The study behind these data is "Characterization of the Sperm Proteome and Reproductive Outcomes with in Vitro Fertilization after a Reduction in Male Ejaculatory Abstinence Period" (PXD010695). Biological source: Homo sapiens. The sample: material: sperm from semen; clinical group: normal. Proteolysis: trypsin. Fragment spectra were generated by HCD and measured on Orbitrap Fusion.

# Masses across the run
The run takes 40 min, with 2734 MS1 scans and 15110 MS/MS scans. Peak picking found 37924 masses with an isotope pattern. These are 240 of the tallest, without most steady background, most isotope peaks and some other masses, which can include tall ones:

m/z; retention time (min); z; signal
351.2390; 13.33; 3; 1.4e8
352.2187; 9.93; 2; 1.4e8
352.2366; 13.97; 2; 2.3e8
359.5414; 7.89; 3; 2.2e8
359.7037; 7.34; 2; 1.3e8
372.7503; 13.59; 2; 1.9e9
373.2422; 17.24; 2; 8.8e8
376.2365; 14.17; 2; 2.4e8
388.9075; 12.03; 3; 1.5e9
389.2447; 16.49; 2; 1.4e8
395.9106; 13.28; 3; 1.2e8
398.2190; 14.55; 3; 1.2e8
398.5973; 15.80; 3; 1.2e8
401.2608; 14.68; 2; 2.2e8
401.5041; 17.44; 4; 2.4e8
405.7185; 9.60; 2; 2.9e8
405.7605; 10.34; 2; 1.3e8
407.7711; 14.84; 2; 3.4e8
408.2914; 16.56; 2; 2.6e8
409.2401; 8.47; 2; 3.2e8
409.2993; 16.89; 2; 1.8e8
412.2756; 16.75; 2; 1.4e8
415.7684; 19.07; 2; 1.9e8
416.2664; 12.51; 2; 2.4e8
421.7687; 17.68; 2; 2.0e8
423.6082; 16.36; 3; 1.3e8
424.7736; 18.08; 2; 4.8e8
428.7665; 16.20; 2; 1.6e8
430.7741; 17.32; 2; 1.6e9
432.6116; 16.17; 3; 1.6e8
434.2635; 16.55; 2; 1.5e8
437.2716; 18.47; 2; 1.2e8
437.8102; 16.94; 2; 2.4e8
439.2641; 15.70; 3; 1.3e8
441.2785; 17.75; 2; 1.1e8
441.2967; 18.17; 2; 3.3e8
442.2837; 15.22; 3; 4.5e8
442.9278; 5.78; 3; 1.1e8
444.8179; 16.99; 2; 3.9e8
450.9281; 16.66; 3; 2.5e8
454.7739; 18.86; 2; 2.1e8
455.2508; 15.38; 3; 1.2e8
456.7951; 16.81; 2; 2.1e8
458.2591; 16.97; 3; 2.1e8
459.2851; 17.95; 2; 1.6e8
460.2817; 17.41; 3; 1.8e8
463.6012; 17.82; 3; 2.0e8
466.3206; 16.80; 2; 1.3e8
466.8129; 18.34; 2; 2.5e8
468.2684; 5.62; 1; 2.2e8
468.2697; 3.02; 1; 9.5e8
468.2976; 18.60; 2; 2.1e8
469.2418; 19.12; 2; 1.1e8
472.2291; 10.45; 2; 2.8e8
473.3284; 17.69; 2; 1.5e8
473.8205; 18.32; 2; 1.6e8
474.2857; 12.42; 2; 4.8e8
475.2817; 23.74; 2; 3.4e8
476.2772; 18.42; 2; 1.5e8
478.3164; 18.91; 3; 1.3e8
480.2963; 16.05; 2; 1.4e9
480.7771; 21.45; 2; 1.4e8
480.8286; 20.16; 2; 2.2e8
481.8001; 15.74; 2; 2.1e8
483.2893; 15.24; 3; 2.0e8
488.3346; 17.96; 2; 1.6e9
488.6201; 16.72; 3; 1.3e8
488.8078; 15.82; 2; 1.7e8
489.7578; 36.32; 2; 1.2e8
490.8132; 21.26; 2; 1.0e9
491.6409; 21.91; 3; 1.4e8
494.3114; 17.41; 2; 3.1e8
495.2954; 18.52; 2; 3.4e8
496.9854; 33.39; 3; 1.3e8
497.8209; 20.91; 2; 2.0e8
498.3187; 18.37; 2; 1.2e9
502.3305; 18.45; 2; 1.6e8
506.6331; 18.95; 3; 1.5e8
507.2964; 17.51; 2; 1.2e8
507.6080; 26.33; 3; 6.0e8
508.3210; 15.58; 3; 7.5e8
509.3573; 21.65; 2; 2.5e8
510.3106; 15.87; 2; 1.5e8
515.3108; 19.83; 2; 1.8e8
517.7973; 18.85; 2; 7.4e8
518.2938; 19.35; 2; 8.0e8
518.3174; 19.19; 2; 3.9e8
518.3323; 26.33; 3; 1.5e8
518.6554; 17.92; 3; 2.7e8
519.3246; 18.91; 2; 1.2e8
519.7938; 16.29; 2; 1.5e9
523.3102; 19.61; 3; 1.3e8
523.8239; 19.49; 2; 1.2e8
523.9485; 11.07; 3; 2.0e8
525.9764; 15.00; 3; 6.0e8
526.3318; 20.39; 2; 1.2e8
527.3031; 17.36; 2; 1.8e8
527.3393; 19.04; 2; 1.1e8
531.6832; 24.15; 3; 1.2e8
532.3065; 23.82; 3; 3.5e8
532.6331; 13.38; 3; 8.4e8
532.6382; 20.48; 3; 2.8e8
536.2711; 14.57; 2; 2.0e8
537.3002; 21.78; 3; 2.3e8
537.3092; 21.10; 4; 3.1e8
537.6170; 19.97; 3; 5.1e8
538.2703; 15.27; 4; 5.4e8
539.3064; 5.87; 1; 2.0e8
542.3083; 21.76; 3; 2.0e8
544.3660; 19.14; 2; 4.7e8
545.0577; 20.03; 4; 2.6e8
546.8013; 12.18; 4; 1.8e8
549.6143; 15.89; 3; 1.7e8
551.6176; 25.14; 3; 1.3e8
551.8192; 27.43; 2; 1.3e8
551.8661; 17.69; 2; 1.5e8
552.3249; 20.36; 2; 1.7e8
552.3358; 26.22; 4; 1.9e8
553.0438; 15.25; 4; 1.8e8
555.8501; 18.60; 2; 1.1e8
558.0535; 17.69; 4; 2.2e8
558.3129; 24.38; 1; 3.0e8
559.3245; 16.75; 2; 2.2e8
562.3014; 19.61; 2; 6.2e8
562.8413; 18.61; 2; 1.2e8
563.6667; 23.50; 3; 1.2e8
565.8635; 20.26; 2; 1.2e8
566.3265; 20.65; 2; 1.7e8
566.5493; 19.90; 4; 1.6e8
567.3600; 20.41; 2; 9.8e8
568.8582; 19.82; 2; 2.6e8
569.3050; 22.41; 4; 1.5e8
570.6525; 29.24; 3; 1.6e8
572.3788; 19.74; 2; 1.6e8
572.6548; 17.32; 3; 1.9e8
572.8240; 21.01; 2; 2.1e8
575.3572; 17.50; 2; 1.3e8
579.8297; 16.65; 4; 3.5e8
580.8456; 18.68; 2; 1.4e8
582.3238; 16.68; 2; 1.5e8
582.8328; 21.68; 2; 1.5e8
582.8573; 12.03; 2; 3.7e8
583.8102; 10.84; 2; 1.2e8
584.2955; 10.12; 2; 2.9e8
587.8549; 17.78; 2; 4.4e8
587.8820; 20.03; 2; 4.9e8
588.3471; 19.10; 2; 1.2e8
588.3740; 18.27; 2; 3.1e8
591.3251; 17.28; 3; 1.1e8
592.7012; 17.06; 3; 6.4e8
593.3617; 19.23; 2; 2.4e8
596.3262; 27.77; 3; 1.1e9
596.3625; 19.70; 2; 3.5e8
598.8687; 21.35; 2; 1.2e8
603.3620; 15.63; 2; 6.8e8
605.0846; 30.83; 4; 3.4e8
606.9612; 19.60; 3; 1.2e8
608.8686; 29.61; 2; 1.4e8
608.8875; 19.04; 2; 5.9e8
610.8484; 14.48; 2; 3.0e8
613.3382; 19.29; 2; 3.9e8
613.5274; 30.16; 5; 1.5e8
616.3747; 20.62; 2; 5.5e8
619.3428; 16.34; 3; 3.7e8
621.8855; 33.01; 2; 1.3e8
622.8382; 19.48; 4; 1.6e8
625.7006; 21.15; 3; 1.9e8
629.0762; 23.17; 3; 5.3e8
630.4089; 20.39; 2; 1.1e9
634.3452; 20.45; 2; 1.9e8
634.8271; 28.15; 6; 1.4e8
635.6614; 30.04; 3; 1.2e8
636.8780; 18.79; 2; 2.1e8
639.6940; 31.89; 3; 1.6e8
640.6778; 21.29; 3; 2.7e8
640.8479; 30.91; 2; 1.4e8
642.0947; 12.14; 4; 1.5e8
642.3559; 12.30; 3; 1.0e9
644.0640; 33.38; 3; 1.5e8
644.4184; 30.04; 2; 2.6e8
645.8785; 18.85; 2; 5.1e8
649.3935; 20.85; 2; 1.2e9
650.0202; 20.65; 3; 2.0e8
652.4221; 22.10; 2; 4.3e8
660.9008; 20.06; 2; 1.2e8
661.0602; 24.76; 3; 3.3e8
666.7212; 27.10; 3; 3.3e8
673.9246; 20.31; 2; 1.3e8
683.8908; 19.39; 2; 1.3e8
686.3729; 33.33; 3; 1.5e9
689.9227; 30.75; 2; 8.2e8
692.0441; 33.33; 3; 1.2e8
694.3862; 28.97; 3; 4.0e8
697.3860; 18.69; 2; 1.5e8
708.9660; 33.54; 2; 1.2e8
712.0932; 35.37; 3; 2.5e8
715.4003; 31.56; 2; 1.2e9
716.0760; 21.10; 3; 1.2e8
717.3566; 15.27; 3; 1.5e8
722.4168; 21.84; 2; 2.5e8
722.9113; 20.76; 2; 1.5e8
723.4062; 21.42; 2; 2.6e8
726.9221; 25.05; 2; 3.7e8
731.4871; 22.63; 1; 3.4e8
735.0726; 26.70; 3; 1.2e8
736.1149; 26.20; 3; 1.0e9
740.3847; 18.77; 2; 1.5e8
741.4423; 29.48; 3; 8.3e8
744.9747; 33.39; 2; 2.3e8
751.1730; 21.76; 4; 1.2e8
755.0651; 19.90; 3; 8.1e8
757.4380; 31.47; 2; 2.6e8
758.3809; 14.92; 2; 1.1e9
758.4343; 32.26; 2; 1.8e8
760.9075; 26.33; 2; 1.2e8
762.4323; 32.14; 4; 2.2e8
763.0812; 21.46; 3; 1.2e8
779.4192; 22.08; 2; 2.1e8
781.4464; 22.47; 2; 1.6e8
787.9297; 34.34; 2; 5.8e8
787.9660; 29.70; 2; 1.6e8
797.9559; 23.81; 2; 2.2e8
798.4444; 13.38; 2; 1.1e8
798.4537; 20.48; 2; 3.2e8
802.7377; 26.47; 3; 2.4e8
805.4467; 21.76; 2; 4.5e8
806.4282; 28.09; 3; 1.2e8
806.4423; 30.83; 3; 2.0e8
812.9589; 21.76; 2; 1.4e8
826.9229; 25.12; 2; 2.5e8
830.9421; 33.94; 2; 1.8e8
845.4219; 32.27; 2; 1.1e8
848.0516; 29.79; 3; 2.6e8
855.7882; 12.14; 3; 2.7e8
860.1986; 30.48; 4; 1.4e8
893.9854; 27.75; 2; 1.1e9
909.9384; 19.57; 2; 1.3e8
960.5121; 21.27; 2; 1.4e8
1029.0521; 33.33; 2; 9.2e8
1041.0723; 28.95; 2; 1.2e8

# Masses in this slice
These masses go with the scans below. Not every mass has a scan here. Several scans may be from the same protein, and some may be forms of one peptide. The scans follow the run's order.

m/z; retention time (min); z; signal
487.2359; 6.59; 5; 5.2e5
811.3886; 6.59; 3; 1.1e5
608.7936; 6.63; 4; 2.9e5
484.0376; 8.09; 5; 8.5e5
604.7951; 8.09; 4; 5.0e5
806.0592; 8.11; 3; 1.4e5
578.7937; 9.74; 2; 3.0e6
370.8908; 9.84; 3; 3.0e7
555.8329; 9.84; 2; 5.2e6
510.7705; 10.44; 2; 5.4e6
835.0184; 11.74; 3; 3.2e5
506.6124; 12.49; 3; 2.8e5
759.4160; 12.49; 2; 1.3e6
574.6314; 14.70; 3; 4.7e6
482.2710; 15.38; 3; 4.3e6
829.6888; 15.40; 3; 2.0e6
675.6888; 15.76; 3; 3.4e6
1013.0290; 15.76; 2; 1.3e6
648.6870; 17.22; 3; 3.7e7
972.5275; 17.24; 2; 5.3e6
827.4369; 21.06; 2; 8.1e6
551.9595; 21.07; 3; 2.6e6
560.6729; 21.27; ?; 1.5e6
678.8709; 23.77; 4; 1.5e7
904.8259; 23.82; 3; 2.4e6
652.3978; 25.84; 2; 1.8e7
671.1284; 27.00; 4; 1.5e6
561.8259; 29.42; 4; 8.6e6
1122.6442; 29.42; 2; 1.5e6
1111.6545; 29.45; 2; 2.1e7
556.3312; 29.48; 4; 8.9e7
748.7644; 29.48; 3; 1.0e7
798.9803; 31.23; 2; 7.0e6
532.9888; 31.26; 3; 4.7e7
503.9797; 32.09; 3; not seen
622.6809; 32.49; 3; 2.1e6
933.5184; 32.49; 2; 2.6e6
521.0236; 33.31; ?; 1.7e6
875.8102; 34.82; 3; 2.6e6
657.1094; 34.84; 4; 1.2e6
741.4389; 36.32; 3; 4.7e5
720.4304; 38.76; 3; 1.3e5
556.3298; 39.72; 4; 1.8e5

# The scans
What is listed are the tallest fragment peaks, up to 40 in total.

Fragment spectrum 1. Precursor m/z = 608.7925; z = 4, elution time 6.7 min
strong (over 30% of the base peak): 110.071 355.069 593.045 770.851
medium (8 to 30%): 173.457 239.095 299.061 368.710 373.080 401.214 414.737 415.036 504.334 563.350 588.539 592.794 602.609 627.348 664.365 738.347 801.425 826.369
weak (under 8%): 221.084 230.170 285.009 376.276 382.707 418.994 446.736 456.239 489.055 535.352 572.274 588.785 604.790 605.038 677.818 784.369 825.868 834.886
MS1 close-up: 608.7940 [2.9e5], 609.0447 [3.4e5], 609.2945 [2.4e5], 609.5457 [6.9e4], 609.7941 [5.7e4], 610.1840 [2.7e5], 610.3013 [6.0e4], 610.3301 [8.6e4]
Peaks accounted for: imm H = 110.071, tag ion = 230.170, y_1+ = 376.276, b_4++ = 382.707, y_4++ = 401.214, b_5++ = 446.736, y_2+ = 504.334, b_3-CH4SO+ = 563.350, parent-CH4SO++++ = 592.794, parent-CH4SO++++ 13C = 593.045, y_13+++ = 602.609, b_3+ = 627.348, y_3+ = 664.365, y_9++ = 677.818, y_11++ = 770.851, y_4+ = 801.425, y_12-H2O++ = 825.868, y_12-NH3++ = 826.369, y_12++ = 834.886
Best match: [TMT6plex]-LM[Oxidation]HHQGEC[Carbamidomethyl]AGHQHC[Carbamidomethyl]QK[TMT6plex]
ID confidence: 99%
From: F-actin-capping protein subunit alpha-3 (CAPZA3, Q96KX2)

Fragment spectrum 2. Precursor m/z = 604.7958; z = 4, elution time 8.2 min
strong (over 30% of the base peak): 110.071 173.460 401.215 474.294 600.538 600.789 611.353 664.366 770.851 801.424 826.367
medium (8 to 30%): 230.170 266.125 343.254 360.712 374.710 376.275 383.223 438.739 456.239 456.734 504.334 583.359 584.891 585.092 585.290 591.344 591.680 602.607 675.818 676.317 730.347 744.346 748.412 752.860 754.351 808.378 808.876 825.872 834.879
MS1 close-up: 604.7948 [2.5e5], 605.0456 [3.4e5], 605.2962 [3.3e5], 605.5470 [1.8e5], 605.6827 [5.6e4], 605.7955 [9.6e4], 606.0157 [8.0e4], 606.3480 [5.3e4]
Against scan 1, the neutral mass is about 15.99 Da lighter. The peaks in common include that scan's y_1+, y_2+, y_3+, y_4+, y_4++, y_11++, y_12++ and y_13+++. Shifted by that mass, divided by the ion's charge: scan 1's b_3+ to 611.353, b_4++ to 374.710, b_5++ to 438.739.
Peaks accounted for: imm H = 110.071, tag ion = 230.170, int HQ = 266.125, b_1+ = 343.254, b_4++ = 374.710, y_1+ = 376.275, y_4++ = 401.215, b_5++ = 438.739, y_5-NH3++ = 456.734, b_2+ = 474.294, y_2+ = 504.334, a_3+ = 583.359, parent-NH3++++ = 600.538, parent-NH3++++ 13C = 600.789, y_13+++ = 602.607, b_3+ = 611.353, y_3+ = 664.366, b_10++ = 675.818, b_10++ 13C = 676.317, b_11++ = 744.346, b_4+ = 748.412, y_11++ = 770.851, y_4+ = 801.424, b_12++ = 808.378, b_12++ 13C = 808.876, y_12-H2O++ = 825.872, y_12-NH3++ = 826.367, y_12++ = 834.879
Best match: [TMT6plex]-LMHHQGEC[Carbamidomethyl]AGHQHC[Carbamidomethyl]QK[TMT6plex]
ID confidence: 99%
From: F-actin-capping protein subunit alpha-3 (CAPZA3, Q96KX2)

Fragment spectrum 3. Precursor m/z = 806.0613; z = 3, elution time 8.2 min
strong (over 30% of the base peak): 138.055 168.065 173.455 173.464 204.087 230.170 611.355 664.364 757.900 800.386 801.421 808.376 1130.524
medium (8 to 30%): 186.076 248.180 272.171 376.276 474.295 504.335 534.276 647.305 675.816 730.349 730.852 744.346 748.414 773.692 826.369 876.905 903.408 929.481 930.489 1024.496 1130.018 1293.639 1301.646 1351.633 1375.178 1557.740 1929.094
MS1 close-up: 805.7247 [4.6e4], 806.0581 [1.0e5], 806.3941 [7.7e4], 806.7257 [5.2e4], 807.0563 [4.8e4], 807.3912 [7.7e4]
Same neutral mass as scan 2, at another charge and at about the same time. The peaks in common include scan 2's b_4+, b_10++, b_11++, b_12++, y_1+, y_2+, y_3+ and y_4+.
Peaks accounted for: tag ion = 230.170, y_1+ = 376.276, b_2+ = 474.295, y_2+ = 504.335, b_3+ = 611.355, b_9++ = 647.305, y_3+ = 664.364, b_10++ = 675.816, b_11++ = 744.346, b_4+ = 748.414, parent-NH3+++ = 800.386, y_4+ = 801.421, b_12++ = 808.376, y_12-NH3++ = 826.369, b_13++ = 876.905, y_13++ = 903.408, y_5+ = 929.481, y_5+ 13C = 930.489
Best match: [TMT6plex]-LMHHQGEC[Carbamidomethyl]AGHQHC[Carbamidomethyl]QK[TMT6plex]
ID confidence: 99%
From: F-actin-capping protein subunit alpha-3 (CAPZA3, Q96KX2)

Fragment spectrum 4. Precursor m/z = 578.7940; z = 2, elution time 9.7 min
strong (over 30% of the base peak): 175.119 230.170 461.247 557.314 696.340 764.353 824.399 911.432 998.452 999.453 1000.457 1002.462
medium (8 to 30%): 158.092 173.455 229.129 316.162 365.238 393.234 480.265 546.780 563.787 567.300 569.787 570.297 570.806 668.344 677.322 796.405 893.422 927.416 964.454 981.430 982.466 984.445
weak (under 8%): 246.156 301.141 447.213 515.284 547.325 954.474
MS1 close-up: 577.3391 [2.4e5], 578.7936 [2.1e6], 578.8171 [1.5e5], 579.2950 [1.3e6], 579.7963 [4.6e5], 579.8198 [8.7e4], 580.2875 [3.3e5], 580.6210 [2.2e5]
Peaks accounted for: y_1-NH3+ = 158.092, y_1+ = 175.119, y_2-NH3+ = 229.129, tag ion = 230.170, y_2+ = 246.156, y_3-NH3+ = 316.162, a_1+ = 365.238, b_1+ = 393.234, y_4+ = 461.247, b_2+ = 480.265, b_3+ = 567.300, parent-H2O++ = 569.787, a_4+ = 668.344, y_6+ = 677.322, b_4+ = 696.340, y_7+ = 764.353, a_5+ = 796.405, b_5+ = 824.399, b_6-H2O+ = 893.422, b_6+ = 911.432, a_7+ = 954.474, b_7-H2O+ = 964.454, b_7+ = 982.466
Best match: [TMT6plex]-YSSEQSAR
ID confidence: 99%
From: Isoform 2 of Testis-expressed basic protein 1 (TSBP1, Q5SRN2-2) (or a close relative)

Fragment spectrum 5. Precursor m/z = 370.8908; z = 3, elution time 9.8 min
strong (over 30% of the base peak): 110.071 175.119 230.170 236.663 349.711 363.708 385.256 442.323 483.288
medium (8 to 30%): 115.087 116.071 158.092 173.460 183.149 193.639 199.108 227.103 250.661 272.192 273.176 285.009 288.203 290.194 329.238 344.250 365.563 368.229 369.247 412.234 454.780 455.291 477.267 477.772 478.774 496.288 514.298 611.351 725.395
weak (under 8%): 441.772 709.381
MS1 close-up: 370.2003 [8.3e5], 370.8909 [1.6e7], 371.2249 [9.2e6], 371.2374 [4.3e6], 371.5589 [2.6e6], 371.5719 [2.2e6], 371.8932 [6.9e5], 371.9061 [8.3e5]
Peaks accounted for: y_1-NH3+ = 158.092, y_1+ = 175.119, b_1++ = 193.639, int PE-CO = 199.108, int PE = 227.103, tag ion = 230.170, b_2++ = 250.661, y_2+ = 288.203, b_4++ = 363.708, y_3-NH3+ = 368.229, y_3+ = 385.256, b_5++ = 412.234, b_2-NH3+ = 483.288, y_4-H2O+ = 496.288, y_4+ = 514.298, y_5+ = 611.351, b_4-NH3+ = 709.381, y_6+ = 725.395
Best match: [TMT6plex]-RNPEPLR
ID confidence: 99%
From: NADH dehydrogenase [ubiquinone] 1 subunit C2 (NDUFC2, O95298) (or a close relative)

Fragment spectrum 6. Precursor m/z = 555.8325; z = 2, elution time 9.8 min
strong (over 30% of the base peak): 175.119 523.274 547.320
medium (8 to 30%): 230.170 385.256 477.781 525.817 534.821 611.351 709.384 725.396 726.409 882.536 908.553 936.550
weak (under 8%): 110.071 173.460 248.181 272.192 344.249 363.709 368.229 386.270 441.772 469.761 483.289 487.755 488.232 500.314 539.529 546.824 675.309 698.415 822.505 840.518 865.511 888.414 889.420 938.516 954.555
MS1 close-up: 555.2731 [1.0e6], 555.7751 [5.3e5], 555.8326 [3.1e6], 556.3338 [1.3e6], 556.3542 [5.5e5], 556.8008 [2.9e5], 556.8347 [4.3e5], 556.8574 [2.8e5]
Same neutral mass as scan 5, at another charge and at about the same time. Recurring here: that scan's b_4++, y_1+, y_3+, y_5+ and y_6+.
Peaks accounted for: y_1+ = 175.119, tag ion = 230.170, b_4++ = 363.709, y_3-NH3+ = 368.229, y_3+ = 385.256, b_1+ = 386.270, b_2-NH3+ = 483.289, b_2+ = 500.314, parent-H2O++ = 546.824, parent-NH3++ = 547.320, y_5+ = 611.351, a_4+ = 698.415, b_4-NH3+ = 709.384, y_6+ = 725.396, b_4+ = 726.409, a_6+ = 908.553, b_6+ = 936.550
Best match: [TMT6plex]-RNPEPLR
ID confidence: 90%
From: NADH dehydrogenase [ubiquinone] 1 subunit C2 (NDUFC2, O95298) (or a close relative)

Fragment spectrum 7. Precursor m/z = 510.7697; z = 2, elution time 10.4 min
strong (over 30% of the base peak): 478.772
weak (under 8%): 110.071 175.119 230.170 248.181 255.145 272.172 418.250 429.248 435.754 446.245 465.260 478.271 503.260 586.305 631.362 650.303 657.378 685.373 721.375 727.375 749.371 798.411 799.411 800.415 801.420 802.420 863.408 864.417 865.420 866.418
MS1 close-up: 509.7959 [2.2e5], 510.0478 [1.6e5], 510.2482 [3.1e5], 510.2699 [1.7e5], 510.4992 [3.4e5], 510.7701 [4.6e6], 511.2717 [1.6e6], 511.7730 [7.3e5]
Peaks accounted for: y_1+ = 175.119, tag ion = 230.170, y_2-NH3+ = 255.145, y_2+ = 272.172, a_2+ = 418.250, b_2+ = 446.245, parent-CH4SO++ = 478.772, b_4-CH4SO+ = 586.305, b_4+ = 650.303, b_5-CH4SO+ = 685.373, a_5+ = 721.375, b_5+ = 749.371
Best match: [TMT6plex]-SEM[Oxidation]GVPR
ID confidence: 90%
From: Isoform 2 of Testis-expressed basic protein 1 (TSBP1, Q5SRN2-2) (or a close relative)

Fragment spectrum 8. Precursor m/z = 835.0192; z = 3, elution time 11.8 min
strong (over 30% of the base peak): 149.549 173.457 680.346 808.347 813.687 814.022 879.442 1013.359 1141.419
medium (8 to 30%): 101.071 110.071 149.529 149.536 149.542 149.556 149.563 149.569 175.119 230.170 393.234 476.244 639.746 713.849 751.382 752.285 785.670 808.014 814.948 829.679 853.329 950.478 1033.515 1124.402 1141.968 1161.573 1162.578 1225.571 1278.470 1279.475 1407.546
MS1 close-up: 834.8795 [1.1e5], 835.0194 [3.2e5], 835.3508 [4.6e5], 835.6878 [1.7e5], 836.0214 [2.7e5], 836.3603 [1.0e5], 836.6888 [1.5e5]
Peaks accounted for: imm Q = 101.071, imm H = 110.071, y_1+ = 175.119, tag ion = 230.170, b_1+ = 393.234, y_9++ = 639.746, b_4+ = 680.346, b_5+ = 751.382, y_5+ = 752.285, parent-CH4SO+++ = 813.687, parent-CH4SO+++ 13C = 814.022, y_6+ = 853.329, b_6+ = 879.442, b_7+ = 950.478, y_7+ = 1013.359, b_8-CH4SO+ = 1033.515, y_8-NH3+ = 1124.402, y_8+ = 1141.419, b_9-CH4SO+ = 1161.573, b_9-CH4SO+ 13C = 1162.578, b_9+ = 1225.571, y_9+ = 1278.470, y_9+ 13C = 1279.475
Best match: [TMT6plex]-YSAEAQAM[Oxidation]QHQC[Carbamidomethyl]TC[Carbamidomethyl]C[Carbamidomethyl]QER
ID confidence: 99%
From: Mucin-5B (MUC5B, Q9HC84)

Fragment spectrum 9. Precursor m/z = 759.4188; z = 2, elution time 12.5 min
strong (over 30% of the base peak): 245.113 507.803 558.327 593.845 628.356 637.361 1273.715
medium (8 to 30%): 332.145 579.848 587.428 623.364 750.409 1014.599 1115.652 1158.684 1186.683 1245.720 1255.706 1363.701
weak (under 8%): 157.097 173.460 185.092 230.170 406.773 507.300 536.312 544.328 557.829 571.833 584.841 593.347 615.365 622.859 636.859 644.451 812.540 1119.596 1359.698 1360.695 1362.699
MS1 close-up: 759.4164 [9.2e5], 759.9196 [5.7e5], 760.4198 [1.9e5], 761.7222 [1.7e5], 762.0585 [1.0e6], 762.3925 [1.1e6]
Peaks accounted for: int SP-CO = 157.097, int SP = 185.092, tag ion = 230.170, y_2+ = 245.113, y_3+ = 332.145, b_6++ = 507.803, b_7++ = 558.327, b_8-H2O++ = 584.841, b_1+ = 587.428, b_8++ = 593.845, b_9-H2O++ = 628.356, b_9++ = 637.361, b_2+ = 644.451, parent-H2O++ = 750.409, b_4+ = 812.540, b_6+ = 1014.599, b_7+ = 1115.652, a_8+ = 1158.684, b_8+ = 1186.683, a_9+ = 1245.720, b_9-H2O+ = 1255.706, b_9+ = 1273.715
Best match: [TMT6plex]-K[TMT6plex]GPASDTASPE
ID confidence: 90%
From: L-amino-acid oxidase (IL4I1, Q96RQ9)

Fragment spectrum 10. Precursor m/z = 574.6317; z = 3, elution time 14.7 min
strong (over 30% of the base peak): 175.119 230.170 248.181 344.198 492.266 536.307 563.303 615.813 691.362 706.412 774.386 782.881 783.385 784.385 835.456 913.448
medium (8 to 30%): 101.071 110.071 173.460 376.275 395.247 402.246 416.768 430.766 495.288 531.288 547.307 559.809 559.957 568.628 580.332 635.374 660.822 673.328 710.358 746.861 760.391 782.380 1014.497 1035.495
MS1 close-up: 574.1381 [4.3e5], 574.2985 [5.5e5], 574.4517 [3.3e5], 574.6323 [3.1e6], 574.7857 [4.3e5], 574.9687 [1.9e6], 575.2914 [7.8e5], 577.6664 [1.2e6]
Peaks accounted for: imm Q = 101.071, y_1+ = 175.119, tag ion = 230.170, y_5++ = 344.198, y_3+ = 402.246, b_2+ = 492.266, y_4+ = 531.288, b_3+ = 563.303, parent-H2O+++ = 568.628, y_11++ = 615.813, b_10++ = 660.822, y_12++ = 673.328, b_4+ = 691.362, b_11++ = 710.358, b_12++ = 774.386, y_8-NH3+ = 913.448, y_9-NH3+ = 1014.497, b_8+ = 1035.495
Best match: [TMT6plex]-FDAQTGADREVQR
ID confidence: 99%
From: 26S proteasome regulatory subunit 6B (PSMC4, P43686)

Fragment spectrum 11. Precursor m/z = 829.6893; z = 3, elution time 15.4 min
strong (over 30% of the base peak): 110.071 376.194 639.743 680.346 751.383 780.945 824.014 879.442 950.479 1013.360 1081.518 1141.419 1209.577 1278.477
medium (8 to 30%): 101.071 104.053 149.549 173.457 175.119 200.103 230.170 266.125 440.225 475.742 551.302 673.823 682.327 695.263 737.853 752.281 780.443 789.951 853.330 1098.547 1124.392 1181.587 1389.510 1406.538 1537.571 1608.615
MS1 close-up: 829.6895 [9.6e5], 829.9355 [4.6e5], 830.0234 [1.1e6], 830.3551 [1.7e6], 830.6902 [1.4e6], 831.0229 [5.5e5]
Relative to scan 8, the neutral mass is about 15.99 Da lighter. Recurring here: scan 8's b_7+, y_1+, y_5+, y_6+, y_7+, y_8+, y_9+ and y_9++. Shifted by that mass: that scan's b_9+ to 1209.577.
Peaks accounted for: imm Q = 101.071, imm M = 104.053, imm H = 110.071, y_1+ = 175.119, int AQ = 200.103, tag ion = 230.170, int QH = 266.125, b_3+ = 551.302, y_9++ = 639.743, b_10++ = 673.823, b_4+ = 680.346, y_10-NH3++ = 695.263, b_11++ = 737.853, b_5+ = 751.383, y_5+ = 752.281, parent-NH3+++ = 824.014, y_6+ = 853.330, b_6+ = 879.442, b_7+ = 950.479, y_7+ = 1013.360, b_8+ = 1081.518, y_8-NH3+ = 1124.392, y_8+ = 1141.419, a_9+ = 1181.587, b_9+ = 1209.577, y_9+ = 1278.477, y_10-NH3+ = 1389.510, y_10+ = 1406.538, y_11+ = 1537.571, y_12+ = 1608.615
Best match: [TMT6plex]-YSAEAQAMQHQC[Carbamidomethyl]TC[Carbamidomethyl]C[Carbamidomethyl]QER
ID confidence: 99%
From: Mucin-5B (MUC5B, Q9HC84)

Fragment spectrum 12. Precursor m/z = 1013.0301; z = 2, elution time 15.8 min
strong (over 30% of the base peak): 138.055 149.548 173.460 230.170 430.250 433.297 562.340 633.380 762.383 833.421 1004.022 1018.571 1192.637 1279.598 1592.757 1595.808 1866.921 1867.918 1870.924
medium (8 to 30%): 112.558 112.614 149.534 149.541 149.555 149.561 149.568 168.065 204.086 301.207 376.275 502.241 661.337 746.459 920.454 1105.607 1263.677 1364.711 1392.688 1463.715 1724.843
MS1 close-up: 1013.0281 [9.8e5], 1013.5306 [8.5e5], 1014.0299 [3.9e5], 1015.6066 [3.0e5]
Peaks accounted for: tag ion = 230.170, b_1+ = 301.207, y_1+ = 376.275, b_2+ = 430.250, y_2+ = 433.297, y_3+ = 562.340, y_4+ = 633.380, b_5+ = 661.337, y_5+ = 746.459, b_6+ = 762.383, b_7+ = 833.421, b_8+ = 920.454, parent-H2O++ = 1004.022, y_8+ = 1018.571, y_9+ = 1105.607, y_10+ = 1192.637, y_11+ = 1263.677, b_12+ = 1279.598, y_12+ = 1364.711, b_13+ = 1392.688, b_14+ = 1463.715, b_15+ = 1592.757, y_15+ = 1595.808, y_16+ = 1724.843
Best match: [TMT6plex]-AEGSSTASSGSQLAEGK[TMT6plex]
ID confidence: 99%
From: Constitutive coactivator of PPAR-gamma-like protein 1 (FAM120A, Q9NZB2)

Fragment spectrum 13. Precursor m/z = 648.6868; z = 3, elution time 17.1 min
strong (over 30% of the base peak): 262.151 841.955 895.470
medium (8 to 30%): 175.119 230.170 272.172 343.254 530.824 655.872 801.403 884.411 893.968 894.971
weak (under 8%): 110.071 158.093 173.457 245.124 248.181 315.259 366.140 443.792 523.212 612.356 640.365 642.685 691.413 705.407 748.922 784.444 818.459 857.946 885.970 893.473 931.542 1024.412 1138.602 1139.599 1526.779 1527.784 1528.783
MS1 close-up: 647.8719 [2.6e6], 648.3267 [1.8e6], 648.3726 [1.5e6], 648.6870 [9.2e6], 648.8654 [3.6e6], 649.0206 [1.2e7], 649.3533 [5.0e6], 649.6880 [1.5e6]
Peaks accounted for: y_1-NH3+ = 158.093, y_1+ = 175.119, tag ion = 230.170, y_2-NH3+ = 245.124, y_2+ = 262.151, a_1+ = 315.259, b_1+ = 343.254, b_6++ = 530.824, b_7++ = 612.356, parent-H2O+++ = 642.685, b_8++ = 655.872, b_9++ = 705.407, b_10++ = 748.922, b_11++ = 784.444, y_13++ = 801.403, b_12++ = 841.955, y_8+ = 884.411
Best match: [TMT6plex]-ITSGK[TMT6plex]DYSVSAN[Deamidated]SR
ID confidence: 99%
From: L-lactate dehydrogenase C chain (LDHC, P07864)

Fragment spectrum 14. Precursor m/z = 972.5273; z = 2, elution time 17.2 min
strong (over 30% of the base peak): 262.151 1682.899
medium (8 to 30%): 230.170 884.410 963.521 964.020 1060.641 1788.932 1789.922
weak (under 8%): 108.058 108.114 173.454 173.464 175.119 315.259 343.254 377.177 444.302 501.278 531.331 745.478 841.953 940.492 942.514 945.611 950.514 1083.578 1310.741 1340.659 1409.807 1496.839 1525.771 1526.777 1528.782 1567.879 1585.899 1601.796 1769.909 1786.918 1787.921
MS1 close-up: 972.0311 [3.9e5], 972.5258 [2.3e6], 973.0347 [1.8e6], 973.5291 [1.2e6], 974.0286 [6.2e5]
The same neutral mass as scan 13, at another charge and at about the same time. The peaks in common include that scan's b_1+, b_12++, y_1+, y_2+ and y_8+.
Peaks accounted for: y_1+ = 175.119, tag ion = 230.170, y_2+ = 262.151, a_1+ = 315.259, b_1+ = 343.254, y_3+ = 377.177, b_2+ = 444.302, b_3+ = 531.331, b_12++ = 841.953, y_8+ = 884.410, b_5+ = 945.611, parent-H2O++ = 963.521, parent-NH3++ = 964.020, b_6+ = 1060.641, b_8+ = 1310.741, b_9+ = 1409.807, b_10+ = 1496.839, b_11+ = 1567.879, y_13+ = 1601.796, b_12+ = 1682.899
Best match: [TMT6plex]-ITSGK[TMT6plex]DYSVSAN[Deamidated]SR
ID confidence: 99%
From: L-lactate dehydrogenase C chain (LDHC, P07864)

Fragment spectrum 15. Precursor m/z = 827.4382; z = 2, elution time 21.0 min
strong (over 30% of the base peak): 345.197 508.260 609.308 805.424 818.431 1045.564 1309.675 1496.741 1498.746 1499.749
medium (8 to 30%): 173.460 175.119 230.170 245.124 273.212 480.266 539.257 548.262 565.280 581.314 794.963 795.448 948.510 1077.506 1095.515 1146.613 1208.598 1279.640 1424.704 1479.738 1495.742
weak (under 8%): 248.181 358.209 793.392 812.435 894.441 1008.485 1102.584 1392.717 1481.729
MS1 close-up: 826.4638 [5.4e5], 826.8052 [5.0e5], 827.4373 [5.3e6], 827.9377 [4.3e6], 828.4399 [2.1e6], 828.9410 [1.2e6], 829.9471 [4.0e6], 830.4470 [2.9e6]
Peaks accounted for: y_1+ = 175.119, tag ion = 230.170, y_2-NH3+ = 245.124, b_1+ = 345.197, y_3-NH3+ = 358.209, a_2+ = 480.266, b_2+ = 508.260, a_3+ = 581.314, b_3+ = 609.308, b_5+ = 793.392, parent-H2O++ = 818.431, b_6+ = 894.441, y_9+ = 948.510, b_7+ = 1008.485, y_10+ = 1045.564, b_8-H2O+ = 1077.506, b_8+ = 1095.515, y_11+ = 1146.613, b_9+ = 1208.598, b_10+ = 1279.640, y_12+ = 1309.675, b_11+ = 1392.717
Best match: [TMT6plex]-DYTPSTNSLALSR
ID confidence: 99%
From: Isoform 2 of Testis-expressed basic protein 1 (TSBP1, Q5SRN2-2) (or a close relative)

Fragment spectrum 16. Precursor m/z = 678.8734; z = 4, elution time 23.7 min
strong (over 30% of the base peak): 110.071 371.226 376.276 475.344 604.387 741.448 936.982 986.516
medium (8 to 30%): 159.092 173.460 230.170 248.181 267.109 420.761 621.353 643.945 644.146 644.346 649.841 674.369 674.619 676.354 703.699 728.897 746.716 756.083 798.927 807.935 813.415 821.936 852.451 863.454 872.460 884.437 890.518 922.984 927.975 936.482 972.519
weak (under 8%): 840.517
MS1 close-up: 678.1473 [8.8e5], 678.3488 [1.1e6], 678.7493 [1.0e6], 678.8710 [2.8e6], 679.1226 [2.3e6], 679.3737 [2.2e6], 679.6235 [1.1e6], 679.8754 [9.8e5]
Peaks accounted for: imm H = 110.071, imm W = 159.092, tag ion = 230.170, int HE = 267.109, y_4++ = 371.226, y_1+ = 376.276, y_5++ = 420.761, y_2+ = 475.344, y_3+ = 604.387, b_6++ = 621.353, parent-H2O++++ = 674.369, parent-NH3++++ = 674.619, b_13+++ = 703.699, b_8++ = 728.897, y_4+ = 741.448, b_14+++ = 746.716, b_9++ = 821.936, y_5+ = 840.517, b_10-H2O++ = 863.454, b_10++ = 872.460, b_5+ = 884.437, b_11-H2O++ = 927.975, b_11++ = 936.982, b_12++ = 986.516
Best match: [TMT6plex]-FTQYDK[TMT6plex]NTWTEVHEVK[TMT6plex]
ID confidence: 99%
From: L-amino-acid oxidase (IL4I1, Q96RQ9)

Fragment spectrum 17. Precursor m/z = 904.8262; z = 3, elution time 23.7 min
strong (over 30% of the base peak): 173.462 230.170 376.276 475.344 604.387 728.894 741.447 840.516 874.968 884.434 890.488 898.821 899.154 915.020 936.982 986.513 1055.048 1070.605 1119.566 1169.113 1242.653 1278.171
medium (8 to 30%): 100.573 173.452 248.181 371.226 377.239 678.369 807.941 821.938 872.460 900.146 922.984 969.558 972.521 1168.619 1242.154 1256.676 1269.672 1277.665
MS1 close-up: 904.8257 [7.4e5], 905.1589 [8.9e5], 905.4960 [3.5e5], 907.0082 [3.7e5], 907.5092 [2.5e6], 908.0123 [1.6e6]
The same neutral mass as scan 16, in a different charge state and at about the same time. Recurring here: that scan's b_11++, b_12++, y_1+, y_2+, y_3+, y_4+, y_4++ and y_5+.
Peaks accounted for: tag ion = 230.170, y_4++ = 371.226, y_1+ = 376.276, b_1+ = 377.239, y_2+ = 475.344, y_3+ = 604.387, b_7++ = 678.369, b_8++ = 728.894, y_4+ = 741.447, b_9++ = 821.938, y_5+ = 840.516, b_10++ = 872.460, b_5+ = 884.434, parent-H2O+++ = 898.821, parent-NH3+++ = 899.154, y_11++ = 915.020, b_11++ = 936.982, y_6+ = 969.558, b_12++ = 986.513, b_13++ = 1055.048, y_7+ = 1070.605, b_14++ = 1119.566, y_15++ = 1168.619, y_15++ 13C = 1169.113, y_8+ = 1256.676
Best match: [TMT6plex]-FTQYDK[TMT6plex]NTWTEVHEVK[TMT6plex]
ID confidence: 99%
From: L-amino-acid oxidase (IL4I1, Q96RQ9)

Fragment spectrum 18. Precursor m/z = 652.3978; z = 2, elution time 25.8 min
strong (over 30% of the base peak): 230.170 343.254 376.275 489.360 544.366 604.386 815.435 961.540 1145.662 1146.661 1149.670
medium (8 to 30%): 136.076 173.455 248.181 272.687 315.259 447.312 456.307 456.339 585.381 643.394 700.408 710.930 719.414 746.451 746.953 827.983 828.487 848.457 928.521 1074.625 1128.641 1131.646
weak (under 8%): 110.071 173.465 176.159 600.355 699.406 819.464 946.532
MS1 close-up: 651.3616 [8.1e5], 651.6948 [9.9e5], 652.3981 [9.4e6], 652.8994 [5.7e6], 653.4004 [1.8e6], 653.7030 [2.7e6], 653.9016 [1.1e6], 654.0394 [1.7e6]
Peaks accounted for: tag ion = 230.170, a_1+ = 315.259, b_1+ = 343.254, y_1+ = 376.275, b_2+ = 456.339, y_2+ = 489.360, b_3+ = 585.381, y_3+ = 604.386, parent-H2O++ = 643.394, b_4+ = 700.408, y_4+ = 719.414, b_5+ = 815.435, y_5+ = 848.457, b_6+ = 928.521, y_6+ = 961.540
Best match: [TMT6plex]-ILEDDLK[TMT6plex]
ID confidence: 99%
From: ATP-binding cassette sub-family E member 1 (ABCE1, P61221)

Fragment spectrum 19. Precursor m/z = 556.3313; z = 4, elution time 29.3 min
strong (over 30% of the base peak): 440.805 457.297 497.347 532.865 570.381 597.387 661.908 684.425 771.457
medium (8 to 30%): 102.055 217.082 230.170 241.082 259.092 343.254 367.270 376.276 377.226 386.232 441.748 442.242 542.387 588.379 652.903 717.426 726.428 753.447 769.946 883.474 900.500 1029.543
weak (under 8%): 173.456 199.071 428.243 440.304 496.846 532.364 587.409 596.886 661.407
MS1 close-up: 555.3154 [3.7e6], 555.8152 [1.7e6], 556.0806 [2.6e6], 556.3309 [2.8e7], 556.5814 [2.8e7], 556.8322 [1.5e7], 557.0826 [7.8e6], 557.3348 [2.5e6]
Peaks accounted for: imm E = 102.055, int SE-H2O = 199.071, int SE = 217.082, tag ion = 230.170, int EE-H2O = 241.082, int EE = 259.092, b_1+ = 343.254, y_2++ = 367.270, y_1+ = 376.276, y_3++ = 440.805, b_2+ = 457.297, y_4++ = 497.347, y_5++ = 532.865, a_3+ = 542.387, b_3+ = 570.381, y_6-H2O++ = 588.379, y_6++ = 597.387, y_7-H2O++ = 652.903, y_7++ = 661.908, b_4+ = 684.425, y_8-H2O++ = 717.426, y_8++ = 726.428, b_5-H2O+ = 753.447, y_9++ = 769.946, b_5+ = 771.457, b_6-NH3+ = 883.474, b_6+ = 900.500, b_7+ = 1029.543
Best match: [TMT6plex]-INLNSEEEALFK[TMT6plex]K[TMT6plex]
ID confidence: 99%
From: L-lactate dehydrogenase C chain (LDHC, P07864)

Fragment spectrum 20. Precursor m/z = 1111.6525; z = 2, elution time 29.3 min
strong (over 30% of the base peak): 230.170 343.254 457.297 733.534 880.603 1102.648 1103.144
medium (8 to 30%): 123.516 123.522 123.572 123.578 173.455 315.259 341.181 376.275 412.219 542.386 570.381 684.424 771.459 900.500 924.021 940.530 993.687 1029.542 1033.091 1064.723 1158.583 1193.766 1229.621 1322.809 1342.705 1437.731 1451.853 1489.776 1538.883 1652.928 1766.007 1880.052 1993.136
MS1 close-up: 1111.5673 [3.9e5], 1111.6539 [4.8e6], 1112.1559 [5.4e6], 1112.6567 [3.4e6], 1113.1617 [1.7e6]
Same neutral mass as scan 19, in a different charge state and at about the same time. Shared peaks include scan 19's b_1+, b_2+, b_3+, b_4+, b_5+, b_6+, b_7+ and y_1+.
Peaks accounted for: tag ion = 230.170, a_1+ = 315.259, b_1+ = 343.254, y_1+ = 376.275, b_2+ = 457.297, a_3+ = 542.386, b_3+ = 570.381, b_4+ = 684.424, y_2+ = 733.534, b_5+ = 771.459, y_3+ = 880.603, b_6+ = 900.500, b_12++ = 924.021, y_12++ = 940.530, y_4+ = 993.687, b_7+ = 1029.542, y_5+ = 1064.723, parent-H2O++ = 1102.648, parent-NH3++ = 1103.144, b_8+ = 1158.583, y_6+ = 1193.766, b_9+ = 1229.621, y_7+ = 1322.809, b_10+ = 1342.705, y_8+ = 1451.853, b_11+ = 1489.776, y_9+ = 1538.883, y_10+ = 1652.928, y_11+ = 1766.007, y_12+ = 1880.052
Best match: [TMT6plex]-INLNSEEEALFK[TMT6plex]K[TMT6plex]
ID confidence: 99%
From: L-lactate dehydrogenase C chain (LDHC, P07864)

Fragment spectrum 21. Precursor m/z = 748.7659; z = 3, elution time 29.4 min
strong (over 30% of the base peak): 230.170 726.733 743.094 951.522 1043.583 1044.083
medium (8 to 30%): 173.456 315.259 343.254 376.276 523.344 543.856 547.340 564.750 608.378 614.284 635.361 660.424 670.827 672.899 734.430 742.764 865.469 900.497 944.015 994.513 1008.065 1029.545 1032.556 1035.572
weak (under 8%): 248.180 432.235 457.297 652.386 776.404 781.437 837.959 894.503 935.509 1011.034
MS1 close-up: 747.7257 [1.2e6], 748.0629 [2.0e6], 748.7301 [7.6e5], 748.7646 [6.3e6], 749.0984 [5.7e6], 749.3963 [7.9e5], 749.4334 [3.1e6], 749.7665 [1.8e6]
Against scan 19, this peptide measures about 21.98 Da heavier. The peaks in common include scan 19's b_1+, b_2+, b_6+, b_7+ and y_1+. Moved by the same mass, divided by the ion's charge: that scan's y_6++ to 608.378, y_7++ to 672.899.
Peaks accounted for: tag ion = 230.170, a_1+ = 315.259, b_1+ = 343.254, y_1+ = 376.276, b_2+ = 457.297, y_6++ = 608.378, y_7++ = 672.899, parent-H2O+++ = 742.764, parent-NH3+++ = 743.094, y_10++ = 837.959, y_11++ = 894.503, b_6+ = 900.497, y_12++ = 951.522, b_7+ = 1029.545
Best match: [TMT6plex]-INLNSEEEALFK[TMT6plex]K[TMT6plex], carrying a sodium ion in place of a proton (+21.982 Da) at an undetermined site
ID confidence: 90%
From: L-lactate dehydrogenase C chain (LDHC, P07864)

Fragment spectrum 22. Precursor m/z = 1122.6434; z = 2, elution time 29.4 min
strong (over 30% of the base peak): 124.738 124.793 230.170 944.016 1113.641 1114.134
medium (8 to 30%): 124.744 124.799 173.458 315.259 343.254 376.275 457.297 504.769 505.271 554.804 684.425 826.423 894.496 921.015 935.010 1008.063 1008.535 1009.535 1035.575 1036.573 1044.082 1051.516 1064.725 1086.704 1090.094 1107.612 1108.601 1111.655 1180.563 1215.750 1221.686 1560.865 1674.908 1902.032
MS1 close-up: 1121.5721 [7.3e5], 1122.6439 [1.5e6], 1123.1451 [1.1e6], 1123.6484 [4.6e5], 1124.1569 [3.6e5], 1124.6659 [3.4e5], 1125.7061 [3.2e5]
Same neutral mass as scan 21, in a different charge state and at about the same time. A modification may sit on another residue here, which would move the fragments between the two sites. The peaks in common include scan 21's b_1+, b_2+, y_1+ and y_11++.
Peaks accounted for: tag ion = 230.170, a_1+ = 315.259, b_1+ = 343.254, y_1+ = 376.275, b_2+ = 457.297, b_4+ = 684.425, y_11++ = 894.496, b_12++ = 935.010, b_7+ = 1051.516, y_5+ = 1064.725, parent-H2O++ = 1113.641, parent-NH3++ = 1114.134, b_8+ = 1180.563, y_9+ = 1560.865, y_10+ = 1674.908, y_12+ = 1902.032
Best match: [TMT6plex]-INLNSEEEALFK[TMT6plex]K[TMT6plex] + a sodium ion in place of a proton (+21.982 Da) (site open)
ID confidence: 90%
From: L-lactate dehydrogenase C chain (LDHC, P07864)

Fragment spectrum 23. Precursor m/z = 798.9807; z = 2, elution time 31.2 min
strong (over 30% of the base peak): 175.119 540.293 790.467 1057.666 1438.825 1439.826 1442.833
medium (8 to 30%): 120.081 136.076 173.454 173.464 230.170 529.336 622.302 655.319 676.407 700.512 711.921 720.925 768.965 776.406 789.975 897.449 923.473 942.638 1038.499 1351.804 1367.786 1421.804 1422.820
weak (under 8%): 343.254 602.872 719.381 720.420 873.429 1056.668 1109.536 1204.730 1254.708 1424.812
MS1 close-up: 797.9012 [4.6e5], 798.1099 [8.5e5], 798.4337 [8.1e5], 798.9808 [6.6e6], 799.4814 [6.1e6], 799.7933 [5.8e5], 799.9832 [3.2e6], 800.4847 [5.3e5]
Peaks accounted for: imm F = 120.081, y_1+ = 175.119, tag ion = 230.170, b_1+ = 343.254, b_5++ = 529.336, y_4+ = 540.293, b_6++ = 602.872, y_5+ = 655.319, b_7++ = 676.407, b_2+ = 700.512, b_8++ = 711.921, parent-H2O++ = 789.975, parent-NH3++ = 790.467, y_7+ = 897.449, b_4+ = 942.638, b_5+ = 1057.666, b_6+ = 1204.730, y_8+ = 1254.708, b_7+ = 1351.804
Best match: [TMT6plex]-LK[TMT6plex]LEDFFAR
ID confidence: 99%
From: Glucose-6-phosphate 1-dehydrogenase (G6PD, P11413)

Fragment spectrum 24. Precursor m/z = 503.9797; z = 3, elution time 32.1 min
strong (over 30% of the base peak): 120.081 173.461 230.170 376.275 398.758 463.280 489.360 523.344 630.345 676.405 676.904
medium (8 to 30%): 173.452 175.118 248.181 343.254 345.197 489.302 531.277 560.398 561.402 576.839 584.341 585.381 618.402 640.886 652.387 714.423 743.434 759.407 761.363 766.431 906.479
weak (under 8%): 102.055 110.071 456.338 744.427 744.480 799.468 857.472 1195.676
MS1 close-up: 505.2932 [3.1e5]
Peaks accounted for: none
Best match: none found

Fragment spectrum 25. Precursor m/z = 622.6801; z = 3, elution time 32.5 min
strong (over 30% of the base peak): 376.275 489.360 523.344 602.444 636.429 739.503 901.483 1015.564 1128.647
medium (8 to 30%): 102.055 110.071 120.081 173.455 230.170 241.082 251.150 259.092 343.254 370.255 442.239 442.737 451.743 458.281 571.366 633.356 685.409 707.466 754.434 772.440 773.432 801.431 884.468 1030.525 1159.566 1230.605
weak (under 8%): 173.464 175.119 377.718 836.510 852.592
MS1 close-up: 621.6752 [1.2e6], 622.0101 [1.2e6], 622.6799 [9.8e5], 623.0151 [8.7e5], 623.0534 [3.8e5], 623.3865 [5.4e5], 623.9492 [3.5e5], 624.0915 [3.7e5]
Peaks accounted for: imm E = 102.055, imm F = 120.081, tag ion = 230.170, int EE-H2O = 241.082, int EE = 259.092, b_1+ = 343.254, y_1+ = 376.275, b_2+ = 458.281, y_2+ = 523.344, b_3+ = 571.366, y_3+ = 636.429, b_4+ = 685.409, y_4+ = 707.466, b_5-H2O+ = 754.434, b_5+ = 772.440, y_5+ = 836.510, b_6+ = 901.483, b_7+ = 1030.525, b_8+ = 1159.566, b_9+ = 1230.605
Best match: [TMT6plex]-IN[Deamidated]LNSEEEALFK[TMT6plex]
ID confidence: 99%
From: L-lactate dehydrogenase C chain (LDHC, P07864)

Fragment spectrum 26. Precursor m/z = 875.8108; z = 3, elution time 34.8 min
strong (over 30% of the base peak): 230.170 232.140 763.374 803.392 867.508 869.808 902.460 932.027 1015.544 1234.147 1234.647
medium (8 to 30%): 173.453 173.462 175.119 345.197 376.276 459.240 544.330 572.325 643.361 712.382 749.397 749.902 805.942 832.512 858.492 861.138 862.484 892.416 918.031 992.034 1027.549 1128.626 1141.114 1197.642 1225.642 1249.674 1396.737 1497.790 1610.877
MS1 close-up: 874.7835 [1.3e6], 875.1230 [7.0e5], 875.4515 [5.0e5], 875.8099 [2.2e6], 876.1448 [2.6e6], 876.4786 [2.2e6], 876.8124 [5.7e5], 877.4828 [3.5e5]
Peaks accounted for: y_1+ = 175.119, tag ion = 230.170, y_2+ = 232.140, b_1+ = 345.197, b_2+ = 459.240, a_3+ = 544.330, b_3+ = 572.325, b_4+ = 643.361, y_11++ = 749.397, y_11++ 13C = 749.902, y_7+ = 763.374, b_5+ = 803.392, y_12++ = 805.942, b_11-H2O++ = 858.492, y_13++ = 862.484, b_11++ = 867.508, parent-H2O+++ = 869.808, y_8+ = 892.416, b_6+ = 902.460, b_12++ = 932.027, y_15++ = 992.034, b_7+ = 1015.544, y_16++ = 1027.549, b_8+ = 1128.626, y_18++ = 1141.114, b_17++ = 1197.642, y_9+ = 1249.674, y_10+ = 1396.737, y_11+ = 1497.790, y_12+ = 1610.877
Best match: [TMT6plex]-DNIAC[Carbamidomethyl]VILTFK[TMT6plex]EPFGTEGR
ID confidence: 99%
From: Glucose-6-phosphate 1-dehydrogenase (G6PD, P11413)

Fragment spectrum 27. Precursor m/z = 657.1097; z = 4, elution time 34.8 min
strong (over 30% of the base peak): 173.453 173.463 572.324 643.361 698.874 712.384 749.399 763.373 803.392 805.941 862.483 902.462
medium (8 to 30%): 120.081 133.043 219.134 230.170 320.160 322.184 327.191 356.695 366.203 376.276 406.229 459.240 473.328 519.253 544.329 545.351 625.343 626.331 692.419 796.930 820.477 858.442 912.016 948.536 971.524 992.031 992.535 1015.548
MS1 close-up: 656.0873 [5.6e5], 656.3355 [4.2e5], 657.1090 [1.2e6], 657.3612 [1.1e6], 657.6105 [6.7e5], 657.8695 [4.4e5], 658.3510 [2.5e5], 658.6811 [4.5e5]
Same neutral mass as scan 26, at another charge and at about the same time. The peaks in common include that scan's b_5+, b_6+, b_7+, y_7+, y_11++, y_12++, y_13++ and y_15++.
Peaks accounted for: imm F = 120.081, imm C(cam) = 133.043, tag ion = 230.170, b_2+ = 459.240, y_5+ = 519.253, a_3+ = 544.329, b_3+ = 572.324, y_9++ = 625.343, b_4-NH3+ = 626.331, b_4+ = 643.361, y_10++ = 698.874, y_11++ = 749.399, y_7+ = 763.373, y_12-H2O++ = 796.930, b_5+ = 803.392, y_12++ = 805.941, y_13++ = 862.483, b_6+ = 902.462, y_14++ = 912.016, y_15++ = 992.031, y_15++ 13C = 992.535, b_7+ = 1015.548
Best match: [TMT6plex]-DNIAC[Carbamidomethyl]VILTFK[TMT6plex]EPFGTEGR
ID confidence: 99%
From: Glucose-6-phosphate 1-dehydrogenase (G6PD, P11413)

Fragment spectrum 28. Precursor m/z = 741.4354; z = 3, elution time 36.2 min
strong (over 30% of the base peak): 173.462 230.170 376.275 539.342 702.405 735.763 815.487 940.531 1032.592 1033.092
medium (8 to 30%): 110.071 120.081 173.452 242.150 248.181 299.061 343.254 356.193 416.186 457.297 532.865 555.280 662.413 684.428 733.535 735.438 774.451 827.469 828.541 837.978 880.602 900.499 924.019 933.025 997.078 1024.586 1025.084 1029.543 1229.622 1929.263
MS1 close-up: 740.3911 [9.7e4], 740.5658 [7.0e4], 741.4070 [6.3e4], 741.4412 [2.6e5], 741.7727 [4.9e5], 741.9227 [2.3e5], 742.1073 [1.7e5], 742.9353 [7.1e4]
The same neutral mass as scan 20, at another charge, but 7 min later. The peaks in common include scan 20's b_6+, b_7+, b_9+, b_12++, y_1+, y_2+, y_3+ and y_12++.
Peaks accounted for: imm F = 120.081, tag ion = 230.170, b_1+ = 343.254, y_1+ = 376.275, b_2+ = 457.297, y_5++ = 532.865, b_4+ = 684.428, y_2+ = 733.535, parent-H2O+++ = 735.438, parent-NH3+++ = 735.763, y_3+ = 880.602, b_6+ = 900.499, b_12++ = 924.019, y_12++ = 940.531, b_7+ = 1029.543, b_9+ = 1229.622
Best match: [TMT6plex]-INLNSEEEALFK[TMT6plex]K[TMT6plex]
ID confidence: 99%
From: L-lactate dehydrogenase C chain (LDHC, P07864)

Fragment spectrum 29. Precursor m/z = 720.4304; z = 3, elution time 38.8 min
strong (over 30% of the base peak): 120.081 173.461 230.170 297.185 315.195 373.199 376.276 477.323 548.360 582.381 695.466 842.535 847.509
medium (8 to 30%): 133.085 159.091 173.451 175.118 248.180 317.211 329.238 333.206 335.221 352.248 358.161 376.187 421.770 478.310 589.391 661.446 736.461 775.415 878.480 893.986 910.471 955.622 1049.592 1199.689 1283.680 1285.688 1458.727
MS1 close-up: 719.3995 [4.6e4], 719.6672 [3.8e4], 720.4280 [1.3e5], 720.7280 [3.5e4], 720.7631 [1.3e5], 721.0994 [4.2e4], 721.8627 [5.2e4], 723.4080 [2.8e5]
Peaks accounted for: imm F = 120.081, tag ion = 230.170, int IDE = 358.161, int FID = 376.187, y_1+ = 376.276, y_2+ = 477.323, y_3+ = 548.360, b_4+ = 582.381, y_4+ = 661.446, b_5+ = 695.466, b_6+ = 842.535, y_6+ = 847.509, b_7+ = 955.622, b_9+ = 1199.689
Best match: [TMT6plex]-APAIIFIDEIDAIATK[TMT6plex]
ID confidence: 99%
From: 26S proteasome regulatory subunit 6B (PSMC4, P43686)

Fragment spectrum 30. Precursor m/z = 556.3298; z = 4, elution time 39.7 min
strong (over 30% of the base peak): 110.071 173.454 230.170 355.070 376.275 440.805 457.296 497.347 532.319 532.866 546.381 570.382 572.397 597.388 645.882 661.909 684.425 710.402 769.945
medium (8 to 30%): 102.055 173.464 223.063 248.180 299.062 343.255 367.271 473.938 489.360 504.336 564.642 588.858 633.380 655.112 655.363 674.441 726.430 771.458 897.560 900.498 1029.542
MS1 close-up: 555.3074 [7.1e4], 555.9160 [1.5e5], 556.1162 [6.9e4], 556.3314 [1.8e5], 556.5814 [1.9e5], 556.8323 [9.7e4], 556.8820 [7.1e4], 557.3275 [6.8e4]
The same neutral mass as scan 20, in a different charge state, but 10 min later. Shared peaks include scan 20's b_1+, b_2+, b_3+, b_4+, b_5+, b_6+, b_7+ and y_1+.
Peaks accounted for: imm E = 102.055, tag ion = 230.170, b_1+ = 343.255, y_2++ = 367.271, y_1+ = 376.275, y_3++ = 440.805, b_2+ = 457.296, y_4++ = 497.347, y_5++ = 532.866, b_3+ = 570.382, y_6++ = 597.388, y_7++ = 661.909, b_4+ = 684.425, y_8++ = 726.430, y_9++ = 769.945, b_5+ = 771.458, b_6+ = 900.498, b_7+ = 1029.542
Best match: [TMT6plex]-INLNSEEEALFK[TMT6plex]K[TMT6plex]
ID confidence: 99%
From: L-lactate dehydrogenase C chain (LDHC, P07864)

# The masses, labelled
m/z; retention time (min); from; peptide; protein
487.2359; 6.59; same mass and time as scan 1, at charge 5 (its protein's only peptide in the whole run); [TMT6plex]-LM[Oxidation]HHQGEC[Carbamidomethyl]AGHQHC[Carbamidomethyl]QK[TMT6plex]; CAPZA3 (rests on one peptide)
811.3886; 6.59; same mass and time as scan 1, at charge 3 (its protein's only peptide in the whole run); [TMT6plex]-LM[Oxidation]HHQGEC[Carbamidomethyl]AGHQHC[Carbamidomethyl]QK[TMT6plex]; CAPZA3 (rests on one peptide)
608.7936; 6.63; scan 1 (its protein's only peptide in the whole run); [TMT6plex]-LM[Oxidation]HHQGEC[Carbamidomethyl]AGHQHC[Carbamidomethyl]QK[TMT6plex]; CAPZA3 (rests on one peptide)
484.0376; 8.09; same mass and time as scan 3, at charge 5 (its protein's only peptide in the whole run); [TMT6plex]-LMHHQGEC[Carbamidomethyl]AGHQHC[Carbamidomethyl]QK[TMT6plex]; CAPZA3 (rests on one peptide)
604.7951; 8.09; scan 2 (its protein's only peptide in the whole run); [TMT6plex]-LMHHQGEC[Carbamidomethyl]AGHQHC[Carbamidomethyl]QK[TMT6plex]; CAPZA3 (rests on one peptide)
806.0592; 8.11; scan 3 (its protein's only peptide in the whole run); [TMT6plex]-LMHHQGEC[Carbamidomethyl]AGHQHC[Carbamidomethyl]QK[TMT6plex]; CAPZA3 (rests on one peptide)
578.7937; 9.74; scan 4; [TMT6plex]-YSSEQSAR; TSBP1 (or a close relative)
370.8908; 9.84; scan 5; [TMT6plex]-RNPEPLR; NDUFC2 (or a close relative)
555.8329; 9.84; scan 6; [TMT6plex]-RNPEPLR; NDUFC2 (or a close relative)
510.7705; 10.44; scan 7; [TMT6plex]-SEM[Oxidation]GVPR; TSBP1 (or a close relative)
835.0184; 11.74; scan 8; [TMT6plex]-YSAEAQAM[Oxidation]QHQC[Carbamidomethyl]TC[Carbamidomethyl]C[Carbamidomethyl]QER; MUC5B
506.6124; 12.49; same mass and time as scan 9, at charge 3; [TMT6plex]-K[TMT6plex]GPASDTASPE; IL4I1
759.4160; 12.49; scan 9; [TMT6plex]-K[TMT6plex]GPASDTASPE; IL4I1
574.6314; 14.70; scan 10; [TMT6plex]-FDAQTGADREVQR; PSMC4
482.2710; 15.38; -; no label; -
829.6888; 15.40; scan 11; [TMT6plex]-YSAEAQAMQHQC[Carbamidomethyl]TC[Carbamidomethyl]C[Carbamidomethyl]QER; MUC5B
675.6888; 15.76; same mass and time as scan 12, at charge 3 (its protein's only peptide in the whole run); [TMT6plex]-AEGSSTASSGSQLAEGK[TMT6plex]; FAM120A (rests on one peptide)
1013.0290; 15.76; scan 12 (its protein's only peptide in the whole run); [TMT6plex]-AEGSSTASSGSQLAEGK[TMT6plex]; FAM120A (rests on one peptide)
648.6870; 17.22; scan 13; [TMT6plex]-ITSGK[TMT6plex]DYSVSAN[Deamidated]SR; LDHC
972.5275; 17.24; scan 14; [TMT6plex]-ITSGK[TMT6plex]DYSVSAN[Deamidated]SR; LDHC
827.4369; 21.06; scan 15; [TMT6plex]-DYTPSTNSLALSR; TSBP1 (or a close relative)
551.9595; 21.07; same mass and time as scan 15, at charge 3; [TMT6plex]-DYTPSTNSLALSR; TSBP1 (or a close relative)
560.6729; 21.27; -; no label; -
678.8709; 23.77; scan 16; [TMT6plex]-FTQYDK[TMT6plex]NTWTEVHEVK[TMT6plex]; IL4I1
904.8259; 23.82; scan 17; [TMT6plex]-FTQYDK[TMT6plex]NTWTEVHEVK[TMT6plex]; IL4I1
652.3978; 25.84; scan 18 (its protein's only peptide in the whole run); [TMT6plex]-ILEDDLK[TMT6plex]; ABCE1 (rests on one peptide)
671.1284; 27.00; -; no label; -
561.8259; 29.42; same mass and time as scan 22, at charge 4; [TMT6plex]-INLNSEEEALFK[TMT6plex]K[TMT6plex] with a sodium ion in place of a proton (+21.982 Da); the site is not settled; LDHC
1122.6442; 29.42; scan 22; [TMT6plex]-INLNSEEEALFK[TMT6plex]K[TMT6plex] plus a sodium ion in place of a proton (+21.982 Da), site not determined; LDHC
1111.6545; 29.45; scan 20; [TMT6plex]-INLNSEEEALFK[TMT6plex]K[TMT6plex]; LDHC
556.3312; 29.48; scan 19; [TMT6plex]-INLNSEEEALFK[TMT6plex]K[TMT6plex]; LDHC
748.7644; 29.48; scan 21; [TMT6plex]-INLNSEEEALFK[TMT6plex]K[TMT6plex] with a sodium ion in place of a proton (+21.982 Da) (unlocalised); LDHC
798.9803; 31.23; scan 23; [TMT6plex]-LK[TMT6plex]LEDFFAR; G6PD
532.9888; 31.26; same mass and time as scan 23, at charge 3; [TMT6plex]-LK[TMT6plex]LEDFFAR; G6PD
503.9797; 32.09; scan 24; no label; -
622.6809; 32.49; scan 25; [TMT6plex]-IN[Deamidated]LNSEEEALFK[TMT6plex]; LDHC
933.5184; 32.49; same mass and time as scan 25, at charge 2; [TMT6plex]-IN[Deamidated]LNSEEEALFK[TMT6plex]; LDHC
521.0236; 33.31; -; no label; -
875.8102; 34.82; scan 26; [TMT6plex]-DNIAC[Carbamidomethyl]VILTFK[TMT6plex]EPFGTEGR; G6PD
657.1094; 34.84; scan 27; [TMT6plex]-DNIAC[Carbamidomethyl]VILTFK[TMT6plex]EPFGTEGR; G6PD
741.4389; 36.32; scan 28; [TMT6plex]-INLNSEEEALFK[TMT6plex]K[TMT6plex]; LDHC
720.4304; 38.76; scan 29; [TMT6plex]-APAIIFIDEIDAIATK[TMT6plex]; PSMC4
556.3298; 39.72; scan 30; [TMT6plex]-INLNSEEEALFK[TMT6plex]K[TMT6plex]; LDHC

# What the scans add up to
- Scans 4, 7 and 15: 3 peptides of Isoform 2 of Testis-expressed basic protein 1 (TSBP1, Q5SRN2-2). These scans cover residues 40-47, 78-90 and 370-376 of its 562 residues. Each could also come from a close relative.
- Scans 9, 16 and 17: 2 peptides of L-amino-acid oxidase (IL4I1, Q96RQ9). These scans cover residues 138-153 and 508-518 of its 567 residues.
- Scans 10 and 29: 2 peptides of 26S proteasome regulatory subunit 6B (PSMC4, P43686). These scans cover residues 258-273 and 275-287 of its 418 residues.
- Scans 13, 14, 19, 20, 21, 22, 25, 28 and 30: 3 peptides of L-lactate dehydrogenase C chain (LDHC, P07864). These scans cover residues 77-90 and 306-318 of its 332 residues.
- Scans 23, 26 and 27: 2 peptides of Glucose-6-phosphate 1-dehydrogenase (G6PD, P11413). These scans cover residues 96-104 and 228-246 of its 515 residues.